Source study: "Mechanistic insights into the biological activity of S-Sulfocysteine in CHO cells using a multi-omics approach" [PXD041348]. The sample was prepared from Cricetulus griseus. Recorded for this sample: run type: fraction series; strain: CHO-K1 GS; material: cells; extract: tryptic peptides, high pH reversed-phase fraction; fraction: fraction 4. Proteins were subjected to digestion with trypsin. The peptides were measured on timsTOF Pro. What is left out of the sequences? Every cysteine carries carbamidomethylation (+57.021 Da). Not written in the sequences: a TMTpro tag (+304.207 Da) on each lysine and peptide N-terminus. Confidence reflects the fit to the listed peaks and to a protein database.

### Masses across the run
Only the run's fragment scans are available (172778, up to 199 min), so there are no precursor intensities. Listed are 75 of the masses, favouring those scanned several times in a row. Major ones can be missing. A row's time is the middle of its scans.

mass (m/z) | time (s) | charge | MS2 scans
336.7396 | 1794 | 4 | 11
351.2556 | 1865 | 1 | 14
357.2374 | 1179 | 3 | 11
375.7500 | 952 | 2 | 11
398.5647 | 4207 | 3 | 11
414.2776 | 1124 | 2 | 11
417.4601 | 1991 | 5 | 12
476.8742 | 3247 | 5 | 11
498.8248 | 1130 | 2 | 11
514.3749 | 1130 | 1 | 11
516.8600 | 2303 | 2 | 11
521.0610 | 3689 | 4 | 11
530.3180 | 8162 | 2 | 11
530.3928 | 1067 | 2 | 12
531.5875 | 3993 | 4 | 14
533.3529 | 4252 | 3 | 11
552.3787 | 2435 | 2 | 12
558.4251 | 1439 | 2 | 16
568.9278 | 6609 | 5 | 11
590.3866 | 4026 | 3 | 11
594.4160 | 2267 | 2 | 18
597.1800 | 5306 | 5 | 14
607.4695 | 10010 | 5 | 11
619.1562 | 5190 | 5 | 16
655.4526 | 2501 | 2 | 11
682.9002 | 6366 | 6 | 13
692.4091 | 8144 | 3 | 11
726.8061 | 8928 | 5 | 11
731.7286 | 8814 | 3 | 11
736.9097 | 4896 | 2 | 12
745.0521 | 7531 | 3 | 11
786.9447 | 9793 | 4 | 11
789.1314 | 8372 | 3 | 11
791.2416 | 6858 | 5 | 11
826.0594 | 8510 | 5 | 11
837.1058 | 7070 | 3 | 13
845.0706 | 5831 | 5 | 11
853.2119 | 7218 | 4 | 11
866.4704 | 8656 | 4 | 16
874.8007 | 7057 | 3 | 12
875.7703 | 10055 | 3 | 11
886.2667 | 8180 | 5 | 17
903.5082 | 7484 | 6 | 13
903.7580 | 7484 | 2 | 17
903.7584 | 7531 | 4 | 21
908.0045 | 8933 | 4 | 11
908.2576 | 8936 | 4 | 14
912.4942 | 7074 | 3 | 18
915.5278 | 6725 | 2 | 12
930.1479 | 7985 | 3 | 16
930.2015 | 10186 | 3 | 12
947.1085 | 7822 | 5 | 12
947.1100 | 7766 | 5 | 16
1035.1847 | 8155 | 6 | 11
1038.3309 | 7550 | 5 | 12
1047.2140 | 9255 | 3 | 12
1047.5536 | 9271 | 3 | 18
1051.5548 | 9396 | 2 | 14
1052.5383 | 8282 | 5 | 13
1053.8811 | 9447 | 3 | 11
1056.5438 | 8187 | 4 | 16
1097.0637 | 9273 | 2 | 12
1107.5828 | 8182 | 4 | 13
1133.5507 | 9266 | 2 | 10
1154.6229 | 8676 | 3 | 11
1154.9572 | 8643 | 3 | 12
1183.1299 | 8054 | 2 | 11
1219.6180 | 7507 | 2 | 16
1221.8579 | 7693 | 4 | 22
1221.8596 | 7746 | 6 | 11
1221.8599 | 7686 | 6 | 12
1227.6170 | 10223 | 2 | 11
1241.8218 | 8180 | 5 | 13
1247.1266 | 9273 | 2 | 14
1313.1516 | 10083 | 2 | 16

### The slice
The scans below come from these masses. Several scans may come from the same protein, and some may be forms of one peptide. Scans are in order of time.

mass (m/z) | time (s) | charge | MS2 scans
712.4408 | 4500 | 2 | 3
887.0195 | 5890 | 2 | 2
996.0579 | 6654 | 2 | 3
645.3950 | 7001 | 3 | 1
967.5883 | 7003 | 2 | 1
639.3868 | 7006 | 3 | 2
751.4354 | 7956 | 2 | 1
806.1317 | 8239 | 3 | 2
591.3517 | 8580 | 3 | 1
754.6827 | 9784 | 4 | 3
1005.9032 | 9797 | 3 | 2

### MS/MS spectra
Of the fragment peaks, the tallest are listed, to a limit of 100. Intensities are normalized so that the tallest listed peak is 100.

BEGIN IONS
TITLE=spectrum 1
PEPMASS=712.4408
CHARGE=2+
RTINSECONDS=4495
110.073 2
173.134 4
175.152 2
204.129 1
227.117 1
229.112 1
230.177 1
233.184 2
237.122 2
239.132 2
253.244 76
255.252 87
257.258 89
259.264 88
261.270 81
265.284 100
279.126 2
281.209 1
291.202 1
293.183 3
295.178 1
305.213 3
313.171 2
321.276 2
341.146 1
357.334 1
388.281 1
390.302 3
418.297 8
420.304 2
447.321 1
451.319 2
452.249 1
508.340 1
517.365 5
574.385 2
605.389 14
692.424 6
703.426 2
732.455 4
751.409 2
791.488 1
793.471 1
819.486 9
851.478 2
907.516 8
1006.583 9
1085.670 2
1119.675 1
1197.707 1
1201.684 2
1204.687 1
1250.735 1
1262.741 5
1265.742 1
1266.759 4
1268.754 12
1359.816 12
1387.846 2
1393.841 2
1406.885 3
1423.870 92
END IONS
Proposed sequence: LVGGTSPGK
Assignment confidence: strong
Protein: Succinate--CoA ligase [ADP/GDP-forming] subunit alpha, mitochondrial (Suclg1, A0A8C2LLF2)
Labelled peaks: y1+ 451.319, y2+ 508.340, y3+ 605.389, y4+ 692.424, y5+ 793.471, y7+ 907.516, y8+ 1006.583, b1+ 418.297, b2+ 517.365, b3+ 574.385, b5+ 732.455, b6+ 819.486, a1+ 390.302, a6+ 791.488, prec+ 1423.870, cleaved tag 305.213

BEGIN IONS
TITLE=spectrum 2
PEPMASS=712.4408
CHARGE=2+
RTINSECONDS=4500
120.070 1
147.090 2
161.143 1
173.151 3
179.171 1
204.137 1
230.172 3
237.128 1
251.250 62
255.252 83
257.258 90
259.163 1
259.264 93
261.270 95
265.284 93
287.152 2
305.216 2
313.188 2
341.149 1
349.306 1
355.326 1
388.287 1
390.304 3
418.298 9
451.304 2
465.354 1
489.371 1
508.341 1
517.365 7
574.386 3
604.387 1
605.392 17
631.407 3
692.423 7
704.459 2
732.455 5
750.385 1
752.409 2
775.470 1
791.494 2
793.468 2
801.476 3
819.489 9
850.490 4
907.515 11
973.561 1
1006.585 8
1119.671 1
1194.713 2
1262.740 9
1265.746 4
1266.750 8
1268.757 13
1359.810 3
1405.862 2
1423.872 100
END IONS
Same precursor as scan 1 and at about the same time. Recurring here: scan 1's b5+, b6+, y2+, y3+, y4+, y5+, y7+ and y8+.
Proposed sequence: LVGGTSPGK
Assignment confidence: strong
Protein: Succinate--CoA ligase [ADP/GDP-forming] subunit alpha, mitochondrial (Suclg1, A0A8C2LLF2)
Labelled peaks: y2+ 508.341, y3+ 605.392, y4+ 692.423, y5+ 793.468, y6+ 850.490, y7+ 907.515, y8+ 1006.585, b1+ 418.298, b2+ 517.365, b3+ 574.386, b4+ 631.407, b5+ 732.455, b6+ 819.489, b8+ 973.561, b6-H2O+ 801.476, a1+ 390.304, a2+ 489.371, a5+ 704.459, a6+ 791.494, prec+ 1423.872, cleaved tag 305.216

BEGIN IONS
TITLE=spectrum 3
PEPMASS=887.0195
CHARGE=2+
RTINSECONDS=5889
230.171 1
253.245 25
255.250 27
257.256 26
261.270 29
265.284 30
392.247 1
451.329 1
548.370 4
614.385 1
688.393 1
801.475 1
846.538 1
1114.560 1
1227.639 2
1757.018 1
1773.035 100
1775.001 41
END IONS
Proposed sequence: SPAQLGSTIYK
Assignment confidence: strong
Protein: Succinate--CoA ligase [ADP/GDP-forming] subunit alpha, mitochondrial (Suclg1, A0A8C2LLF2)
Labelled peaks: y2+ 614.385, b1+ 392.247, b4+ 688.393, b5+ 801.475, prec+ 1773.035

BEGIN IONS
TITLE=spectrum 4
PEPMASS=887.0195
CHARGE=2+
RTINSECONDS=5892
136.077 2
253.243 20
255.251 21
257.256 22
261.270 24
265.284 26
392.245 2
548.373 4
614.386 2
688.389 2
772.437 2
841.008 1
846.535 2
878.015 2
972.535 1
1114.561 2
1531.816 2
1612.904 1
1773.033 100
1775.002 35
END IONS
Same precursor as scan 3 and at about the same time. Shared peaks include that scan's b1+, b4+ and y2+.
Proposed sequence: SPAQLGSTIYK
Assignment confidence: moderate
Protein: Succinate--CoA ligase [ADP/GDP-forming] subunit alpha, mitochondrial (Suclg1, A0A8C2LLF2), if the peptide is right
Labelled peaks: y2+ 614.386, b1+ 392.245, b4+ 688.389, prec-H2O++ 878.015, prec+ 1773.033, imm Y 136.077

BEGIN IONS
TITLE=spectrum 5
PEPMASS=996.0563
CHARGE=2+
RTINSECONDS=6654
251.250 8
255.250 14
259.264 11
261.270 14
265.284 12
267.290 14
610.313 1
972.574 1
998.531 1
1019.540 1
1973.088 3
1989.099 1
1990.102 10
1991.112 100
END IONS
Proposed sequence: SMSPAQLGSTIYK
Assignment confidence: weak
Protein: Succinate--CoA ligase [ADP/GDP-forming] subunit alpha, mitochondrial (Suclg1, A0A8C2LLF2), if the peptide is right
Labelled peaks: y6+ 972.574, b3+ 610.313, b7+ 1019.540, prec+ 1991.112

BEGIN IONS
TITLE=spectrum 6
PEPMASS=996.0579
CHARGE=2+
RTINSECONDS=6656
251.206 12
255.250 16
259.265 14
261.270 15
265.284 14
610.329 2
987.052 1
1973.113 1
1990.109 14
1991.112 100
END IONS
Proposed sequence: SMSPAQLGSTIYK
Assignment confidence: weak
Protein: Succinate--CoA ligase [ADP/GDP-forming] subunit alpha, mitochondrial (Suclg1, A0A8C2LLF2), if the peptide is right
Labelled peaks: b3+ 610.329, prec-H2O++ 987.052, prec+ 1991.112

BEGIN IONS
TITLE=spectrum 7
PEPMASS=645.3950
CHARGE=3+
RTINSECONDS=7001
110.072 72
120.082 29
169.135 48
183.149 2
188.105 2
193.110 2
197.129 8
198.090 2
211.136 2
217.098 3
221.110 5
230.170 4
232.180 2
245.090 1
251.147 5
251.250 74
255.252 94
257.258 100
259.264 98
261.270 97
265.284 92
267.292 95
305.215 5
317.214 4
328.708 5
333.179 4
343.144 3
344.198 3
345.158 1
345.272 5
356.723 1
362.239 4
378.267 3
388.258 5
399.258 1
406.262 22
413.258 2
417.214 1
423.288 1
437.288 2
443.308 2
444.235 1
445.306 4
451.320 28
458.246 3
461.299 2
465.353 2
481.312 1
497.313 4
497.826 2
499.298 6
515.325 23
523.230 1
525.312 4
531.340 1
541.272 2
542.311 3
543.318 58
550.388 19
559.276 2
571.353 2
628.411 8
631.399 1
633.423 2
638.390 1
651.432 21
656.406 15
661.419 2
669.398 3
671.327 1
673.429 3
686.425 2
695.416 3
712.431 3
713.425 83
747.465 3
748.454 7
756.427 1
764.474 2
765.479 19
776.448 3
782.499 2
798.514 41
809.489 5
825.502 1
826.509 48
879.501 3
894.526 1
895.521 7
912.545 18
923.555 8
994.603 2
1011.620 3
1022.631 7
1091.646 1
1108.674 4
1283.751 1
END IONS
Proposed sequence: THLGLPVFNTVK
Assignment confidence: very strong
Protein: Succinate--CoA ligase [ADP/GDP-forming] subunit alpha, mitochondrial (Suclg1, A0A8C2LLF2)
Labelled peaks: y1+ 451.320, y2+ 550.388, y3+ 651.432, y4+ 765.479, y5+ 912.545, y6+ 1011.620, y7+ 1108.674, b1+ 406.262, b2+ 543.318, b3+ 656.406, b3++ 328.708, b4+ 713.425, b5+ 826.509, b6+ 923.555, b7+ 1022.631, b9+ 1283.751, y3-H2O+ 633.423, y3-H2O++ 317.214, y4-H2O+ 747.465, y4-NH3+ 748.454, y5-H2O+ 894.526, y5-NH3+ 895.521, y6-H2O++ 497.313, y7-NH3+ 1091.646, b2-H2O+ 525.312, b3-H2O+ 638.390, b4-H2O+ 695.416, a1+ 378.267, a2+ 515.325, a3+ 628.411, a5+ 798.514, internal PVF 344.198, imm H 110.072, imm F 120.082, cleaved tag 305.215

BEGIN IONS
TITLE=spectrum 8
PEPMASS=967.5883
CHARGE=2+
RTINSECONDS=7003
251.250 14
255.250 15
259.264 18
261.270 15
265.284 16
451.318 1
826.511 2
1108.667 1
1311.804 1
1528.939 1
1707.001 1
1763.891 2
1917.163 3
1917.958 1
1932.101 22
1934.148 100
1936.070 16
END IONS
Same neutral mass as scan 7, in a different charge state and at about the same time. The peaks in common include scan 7's b5+, y1+ and y7+.
Proposed sequence: THLGLPVFNTVK
Assignment confidence: strong
Protein: Succinate--CoA ligase [ADP/GDP-forming] subunit alpha, mitochondrial (Suclg1, A0A8C2LLF2)
Labelled peaks: y1+ 451.318, y7+ 1108.667, y11+ 1528.939, b5+ 826.511

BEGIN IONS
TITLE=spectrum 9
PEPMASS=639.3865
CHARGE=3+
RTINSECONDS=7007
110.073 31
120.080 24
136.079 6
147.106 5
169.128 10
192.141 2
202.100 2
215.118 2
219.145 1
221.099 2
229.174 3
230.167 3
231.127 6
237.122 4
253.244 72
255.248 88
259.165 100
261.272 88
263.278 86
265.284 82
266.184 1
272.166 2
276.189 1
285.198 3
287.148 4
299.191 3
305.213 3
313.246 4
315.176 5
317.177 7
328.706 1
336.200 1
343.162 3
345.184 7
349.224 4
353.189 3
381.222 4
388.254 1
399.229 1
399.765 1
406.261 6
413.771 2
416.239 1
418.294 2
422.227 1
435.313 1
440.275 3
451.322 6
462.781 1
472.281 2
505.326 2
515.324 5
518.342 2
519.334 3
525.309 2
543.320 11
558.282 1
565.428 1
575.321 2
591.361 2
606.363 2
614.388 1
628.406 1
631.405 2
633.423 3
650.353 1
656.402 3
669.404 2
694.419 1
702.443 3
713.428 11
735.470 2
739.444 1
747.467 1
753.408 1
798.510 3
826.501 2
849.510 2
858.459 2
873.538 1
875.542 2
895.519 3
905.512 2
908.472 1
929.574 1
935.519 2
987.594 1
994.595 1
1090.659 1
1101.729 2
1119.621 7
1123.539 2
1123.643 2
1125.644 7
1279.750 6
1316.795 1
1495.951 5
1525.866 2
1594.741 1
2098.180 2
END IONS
Proposed sequence: THLGLPVFNT[Dehydrated]VK
Assignment confidence: very weak
Protein: Succinate--CoA ligase [ADP/GDP-forming] subunit alpha, mitochondrial (Suclg1, A0A8C2LLF2), if the peptide is right
Labelled peaks: y1+ 451.322, y3+ 633.423, y4+ 747.467, y7+ 1090.659, b1+ 406.261, b2+ 543.320, b2++ 272.166, b3+ 656.402, b3++ 328.706, b4+ 713.428, b5+ 826.501, b2-H2O+ 525.309, a2+ 515.324, a3+ 628.406, a5+ 798.510, imm H 110.073, imm F 120.080, cleaved tag 305.213

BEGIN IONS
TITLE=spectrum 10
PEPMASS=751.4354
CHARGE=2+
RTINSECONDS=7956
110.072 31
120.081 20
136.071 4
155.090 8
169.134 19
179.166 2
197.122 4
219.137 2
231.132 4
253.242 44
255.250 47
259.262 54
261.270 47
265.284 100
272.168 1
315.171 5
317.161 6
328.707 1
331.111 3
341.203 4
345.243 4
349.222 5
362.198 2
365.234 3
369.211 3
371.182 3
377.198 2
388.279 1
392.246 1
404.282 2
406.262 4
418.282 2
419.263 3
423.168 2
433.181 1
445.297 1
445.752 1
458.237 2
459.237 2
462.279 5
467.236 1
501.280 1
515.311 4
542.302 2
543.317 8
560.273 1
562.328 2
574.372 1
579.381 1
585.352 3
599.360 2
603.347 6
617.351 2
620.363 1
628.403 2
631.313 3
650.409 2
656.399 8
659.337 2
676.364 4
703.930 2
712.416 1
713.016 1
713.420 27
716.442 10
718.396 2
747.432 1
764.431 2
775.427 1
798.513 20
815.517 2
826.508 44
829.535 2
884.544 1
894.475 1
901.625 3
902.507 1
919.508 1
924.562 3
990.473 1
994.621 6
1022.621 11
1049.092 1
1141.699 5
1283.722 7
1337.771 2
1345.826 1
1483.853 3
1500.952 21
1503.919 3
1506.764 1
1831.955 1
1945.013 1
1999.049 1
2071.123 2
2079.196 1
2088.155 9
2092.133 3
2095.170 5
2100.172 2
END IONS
Relative to scan 7, the neutral mass is about 432.31 Da lighter. Shared peaks include that scan's b1+, b2+, b3+, b4+, b5+ and b7+. Shifted by that mass: scan 7's y7+ to 676.364 (y6+ here).
Proposed sequence: THLGLPVFNTV
Assignment confidence: very strong
Protein: Succinate--CoA ligase [ADP/GDP-forming] subunit alpha, mitochondrial (Suclg1, A0A8C2LLF2)
Labelled peaks: y2+ 219.137, y6+ 676.364, b1+ 406.262, b2+ 543.317, b3+ 656.399, b4+ 713.420, b5+ 826.508, b6++ 462.279, b7+ 1022.621, b8++ 585.352, b9+ 1283.722, y3-H2O+ 315.171, y6-NH3+ 659.337, a3+ 628.403, a5+ 798.513, internal PVFN 458.237, imm H 110.072, imm F 120.081

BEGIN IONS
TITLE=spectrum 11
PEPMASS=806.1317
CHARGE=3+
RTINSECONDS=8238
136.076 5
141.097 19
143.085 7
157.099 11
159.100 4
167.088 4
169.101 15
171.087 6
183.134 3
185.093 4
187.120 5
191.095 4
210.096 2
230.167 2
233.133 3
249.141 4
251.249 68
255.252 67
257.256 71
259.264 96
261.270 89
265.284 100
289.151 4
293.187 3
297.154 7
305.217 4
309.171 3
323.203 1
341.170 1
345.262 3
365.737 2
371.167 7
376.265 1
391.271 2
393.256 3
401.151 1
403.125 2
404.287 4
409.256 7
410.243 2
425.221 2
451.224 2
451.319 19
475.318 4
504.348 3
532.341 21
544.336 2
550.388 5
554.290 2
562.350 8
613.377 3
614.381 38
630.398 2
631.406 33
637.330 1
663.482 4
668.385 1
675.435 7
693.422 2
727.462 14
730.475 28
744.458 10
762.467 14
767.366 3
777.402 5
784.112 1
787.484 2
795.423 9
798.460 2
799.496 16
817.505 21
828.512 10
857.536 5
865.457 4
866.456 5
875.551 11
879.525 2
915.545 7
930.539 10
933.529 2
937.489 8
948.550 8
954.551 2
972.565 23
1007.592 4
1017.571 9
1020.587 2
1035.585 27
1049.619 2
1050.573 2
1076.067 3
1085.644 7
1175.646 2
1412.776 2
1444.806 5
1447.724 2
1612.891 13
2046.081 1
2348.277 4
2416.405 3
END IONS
Relative to scan 3, the neutral mass is about 643.35 Da heavier. The peaks in common include that scan's y2+. Moved by the same mass: that scan's b1+ to 1035.585 (b8+ here), b5+ to 1444.806 (b12+ here).
Proposed sequence: AGVVVSMSPAQLGSTIYK
Assignment confidence: very strong
Protein: Succinate--CoA ligase [ADP/GDP-forming] subunit alpha, mitochondrial (Suclg1, A0A8C2LLF2)
Labelled peaks: y1+ 451.319, y2+ 614.381, y3+ 727.462, y4+ 828.512, y5+ 915.545, y6+ 972.565, y7+ 1085.644, b3+ 532.341, b4+ 631.406, b5+ 730.475, b6+ 817.505, b7+ 948.550, b8+ 1035.585, b12+ 1444.806, y6-H2O+ 954.551, b6-H2O+ 799.496, b7-H2O+ 930.539, b8-H2O+ 1017.571, a3+ 504.348, internal PAQ 297.154, internal PAQLGS 554.290, imm Y 136.076

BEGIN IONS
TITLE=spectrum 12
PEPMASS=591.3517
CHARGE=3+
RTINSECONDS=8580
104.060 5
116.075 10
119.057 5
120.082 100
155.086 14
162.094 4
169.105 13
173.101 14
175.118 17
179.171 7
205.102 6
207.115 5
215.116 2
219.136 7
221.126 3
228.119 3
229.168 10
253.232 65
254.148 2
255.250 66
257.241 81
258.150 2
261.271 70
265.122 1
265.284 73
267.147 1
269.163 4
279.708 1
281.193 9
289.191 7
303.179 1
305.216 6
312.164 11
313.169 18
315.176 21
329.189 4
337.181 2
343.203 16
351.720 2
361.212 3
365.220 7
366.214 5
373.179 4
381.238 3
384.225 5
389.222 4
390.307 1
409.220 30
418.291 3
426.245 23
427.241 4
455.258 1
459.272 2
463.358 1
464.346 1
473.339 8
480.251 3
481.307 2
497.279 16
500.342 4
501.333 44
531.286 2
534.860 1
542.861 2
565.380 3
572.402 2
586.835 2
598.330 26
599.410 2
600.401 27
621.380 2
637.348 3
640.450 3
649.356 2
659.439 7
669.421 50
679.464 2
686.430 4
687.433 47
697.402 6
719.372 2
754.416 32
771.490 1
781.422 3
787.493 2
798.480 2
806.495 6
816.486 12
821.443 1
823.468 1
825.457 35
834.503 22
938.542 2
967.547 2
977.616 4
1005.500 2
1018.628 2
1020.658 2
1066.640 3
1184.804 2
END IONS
Proposed sequence: PVVSFIAGVTAPPGR
Assignment confidence: very strong
Protein: Succinate--CoA ligase [ADP/GDP-forming] subunit alpha, mitochondrial (Suclg1, A0A8C2LLF2)
Labelled peaks: y1+ 175.118, y3+ 329.189, y4+ 426.245, y5+ 497.279, y6+ 598.330, y7+ 697.402, y8+ 754.416, y9+ 825.457, y10+ 938.542, y12++ 586.835, b2+ 501.333, b3+ 600.401, b4+ 687.433, b5+ 834.503, b7+ 1018.628, y2-NH3+ 215.116, y3-NH3+ 312.164, y4-NH3+ 409.220, y5-NH3+ 480.251, b4-H2O+ 669.421, b5-H2O+ 816.486, a2+ 473.339, a3+ 572.402, a4+ 659.439, imm F 120.082, cleaved tag 305.216

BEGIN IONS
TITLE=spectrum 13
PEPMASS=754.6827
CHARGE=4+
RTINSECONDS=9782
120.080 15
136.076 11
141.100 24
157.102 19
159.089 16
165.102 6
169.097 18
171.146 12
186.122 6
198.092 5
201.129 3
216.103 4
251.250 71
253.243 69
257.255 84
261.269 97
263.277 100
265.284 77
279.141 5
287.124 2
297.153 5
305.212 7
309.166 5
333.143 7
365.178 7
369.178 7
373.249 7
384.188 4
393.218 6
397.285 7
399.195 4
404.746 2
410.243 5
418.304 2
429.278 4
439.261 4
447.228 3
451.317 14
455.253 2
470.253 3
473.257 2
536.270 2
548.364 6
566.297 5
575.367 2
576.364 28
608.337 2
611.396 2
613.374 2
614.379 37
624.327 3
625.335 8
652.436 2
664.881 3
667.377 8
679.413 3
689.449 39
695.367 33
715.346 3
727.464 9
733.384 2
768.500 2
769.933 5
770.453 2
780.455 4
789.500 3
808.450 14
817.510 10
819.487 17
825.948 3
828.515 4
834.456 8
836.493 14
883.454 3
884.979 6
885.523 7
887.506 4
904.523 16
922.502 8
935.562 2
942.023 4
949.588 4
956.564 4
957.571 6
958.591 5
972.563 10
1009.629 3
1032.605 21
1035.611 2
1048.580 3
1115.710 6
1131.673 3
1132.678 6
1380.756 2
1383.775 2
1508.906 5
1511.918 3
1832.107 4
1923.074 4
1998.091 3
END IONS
Against scan 11, the neutral mass is about 599.33 Da heavier. Shared peaks include that scan's y1+, y2+, y3+, y4+ and y6+. Shifted by that mass: scan 11's b3+ to 1131.673 (b9+ here).
Proposed sequence: ISALQSAGVVVSMSPAQLGSTIYK
Assignment confidence: strong
Protein: Succinate--CoA ligase [ADP/GDP-forming] subunit alpha, mitochondrial (Suclg1, A0A8C2LLF2)
Labelled peaks: y1+ 451.317, y2+ 614.379, y3+ 727.464, y4+ 828.515, y6+ 972.563, b1+ 418.304, b3+ 576.364, b4+ 689.449, b5+ 817.510, b8+ 1032.605, b9+ 1131.673, y14-NH3++ 884.979, b6-NH3+ 887.506, b7-H2O+ 957.571, a3+ 548.364, imm Y 136.076, cleaved tag 305.212

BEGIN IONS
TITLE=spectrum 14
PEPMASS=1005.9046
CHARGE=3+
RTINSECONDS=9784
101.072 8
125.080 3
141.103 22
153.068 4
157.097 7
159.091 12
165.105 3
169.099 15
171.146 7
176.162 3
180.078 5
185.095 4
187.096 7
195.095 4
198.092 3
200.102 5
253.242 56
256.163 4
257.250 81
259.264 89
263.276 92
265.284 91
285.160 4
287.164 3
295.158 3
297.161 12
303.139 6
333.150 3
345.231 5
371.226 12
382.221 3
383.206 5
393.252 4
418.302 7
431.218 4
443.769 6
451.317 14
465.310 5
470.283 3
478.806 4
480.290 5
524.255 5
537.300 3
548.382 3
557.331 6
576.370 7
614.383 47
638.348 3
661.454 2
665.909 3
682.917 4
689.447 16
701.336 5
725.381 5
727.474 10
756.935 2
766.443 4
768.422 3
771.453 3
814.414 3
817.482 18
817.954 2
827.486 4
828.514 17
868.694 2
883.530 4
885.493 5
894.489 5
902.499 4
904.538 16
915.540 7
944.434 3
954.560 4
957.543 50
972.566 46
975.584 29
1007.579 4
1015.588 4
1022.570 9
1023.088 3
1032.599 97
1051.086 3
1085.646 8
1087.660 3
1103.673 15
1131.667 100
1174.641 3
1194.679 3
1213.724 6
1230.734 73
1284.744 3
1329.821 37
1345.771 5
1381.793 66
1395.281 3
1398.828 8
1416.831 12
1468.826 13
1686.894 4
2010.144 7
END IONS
Same neutral mass as scan 13, in a different charge state and at about the same time. Recurring here: that scan's b4+, b8+, b9+, y1+, y2+, y3+, y4+ and y6+.
Proposed sequence: ISALQSAGVVVSMSPAQLGSTIYK
Assignment confidence: very strong
Protein: Succinate--CoA ligase [ADP/GDP-forming] subunit alpha, mitochondrial (Suclg1, A0A8C2LLF2)
Labelled peaks: y1+ 451.317, y2+ 614.383, y3+ 727.474, y4+ 828.514, y5+ 915.540, y6+ 972.566, y7+ 1085.646, y8+ 1213.724, y9+ 1284.744, y10+ 1381.793, y11+ 1468.826, y13+ 1686.894, b1+ 418.302, b3+ 576.370, b4+ 689.447, b6+ 904.538, b7+ 975.584, b8+ 1032.599, b9+ 1131.667, b10+ 1230.734, b11+ 1329.821, b12+ 1416.831, y6-H2O+ 954.560, b8-NH3+ 1015.588, b12-H2O+ 1398.828, a3+ 548.382, a4+ 661.454, a9+ 1103.673, internal GV 157.097, internal AQ 200.102, internal GVV 256.163, imm Q 101.072

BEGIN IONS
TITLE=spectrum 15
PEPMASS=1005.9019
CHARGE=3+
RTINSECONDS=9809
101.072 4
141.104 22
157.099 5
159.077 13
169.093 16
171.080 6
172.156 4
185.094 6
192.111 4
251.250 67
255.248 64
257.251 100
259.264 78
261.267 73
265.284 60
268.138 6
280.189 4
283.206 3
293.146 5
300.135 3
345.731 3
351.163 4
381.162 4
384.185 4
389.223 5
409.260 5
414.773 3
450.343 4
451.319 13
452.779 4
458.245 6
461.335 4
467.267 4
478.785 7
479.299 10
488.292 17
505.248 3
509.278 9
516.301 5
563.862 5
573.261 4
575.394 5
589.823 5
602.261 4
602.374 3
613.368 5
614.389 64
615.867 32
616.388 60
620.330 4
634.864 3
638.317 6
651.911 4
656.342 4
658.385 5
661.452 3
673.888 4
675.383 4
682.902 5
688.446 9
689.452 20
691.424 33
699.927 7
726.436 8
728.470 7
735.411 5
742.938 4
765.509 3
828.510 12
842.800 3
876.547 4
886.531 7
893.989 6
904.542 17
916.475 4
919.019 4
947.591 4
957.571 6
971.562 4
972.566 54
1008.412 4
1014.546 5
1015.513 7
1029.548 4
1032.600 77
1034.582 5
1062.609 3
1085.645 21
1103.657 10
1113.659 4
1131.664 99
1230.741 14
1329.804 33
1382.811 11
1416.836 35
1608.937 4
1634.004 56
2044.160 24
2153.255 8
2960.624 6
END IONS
The same precursor as scan 14 and at about the same time. The peaks in common include that scan's b10+, b11+, b12+, y1+, y2+, y4+, y6+ and y7+.
Proposed sequence: ISALQSAGVVVSMSPAQLGSTIYK
Assignment confidence: very strong
Protein: Succinate--CoA ligase [ADP/GDP-forming] subunit alpha, mitochondrial (Suclg1, A0A8C2LLF2)
Labelled peaks: y1+ 451.319, y2+ 614.389, y4+ 828.510, y6+ 972.566, y7+ 1085.645, b4+ 689.452, b6+ 904.542, b8+ 1032.600, b9+ 1131.664, b10+ 1230.741, b11+ 1329.804, b12+ 1416.836, b18+ 2044.160, b6-H2O+ 886.531, b7-H2O+ 957.571, b9-H2O+ 1113.659, a4+ 661.452, a6+ 876.547, internal SPAQ 384.185, imm Q 101.072

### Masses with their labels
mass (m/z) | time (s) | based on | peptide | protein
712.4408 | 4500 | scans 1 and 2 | LVGGTSPGK | Suclg1
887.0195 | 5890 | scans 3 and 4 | SPAQLGSTIYK | Suclg1
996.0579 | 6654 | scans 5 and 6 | SMSPAQLGSTIYK (uncertain) | Suclg1, if the peptide is right
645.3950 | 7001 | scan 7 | THLGLPVFNTVK | Suclg1
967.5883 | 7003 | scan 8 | THLGLPVFNTVK | Suclg1
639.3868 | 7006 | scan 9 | THLGLPVFNT[Dehydrated]VK (only a guess) | Suclg1, if the peptide is right
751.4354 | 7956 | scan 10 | THLGLPVFNTV | Suclg1
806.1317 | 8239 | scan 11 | AGVVVSMSPAQLGSTIYK | Suclg1
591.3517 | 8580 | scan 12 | PVVSFIAGVTAPPGR | Suclg1
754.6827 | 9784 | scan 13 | ISALQSAGVVVSMSPAQLGSTIYK | Suclg1
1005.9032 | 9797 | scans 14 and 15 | ISALQSAGVVVSMSPAQLGSTIYK | Suclg1

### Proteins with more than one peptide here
- Scans 1, 2, 3, 7, 8, 10, 11, 12, 13, 14 and 15: 7 peptides of Succinate--CoA ligase [ADP/GDP-forming] subunit alpha, mitochondrial (Suclg1, A0A8C2LLF2). These scans cover residues 82-90, 94-105, 281-295 and 315-338 of its 346 residues. Scans 4, 5, 6 and 9 may belong here too.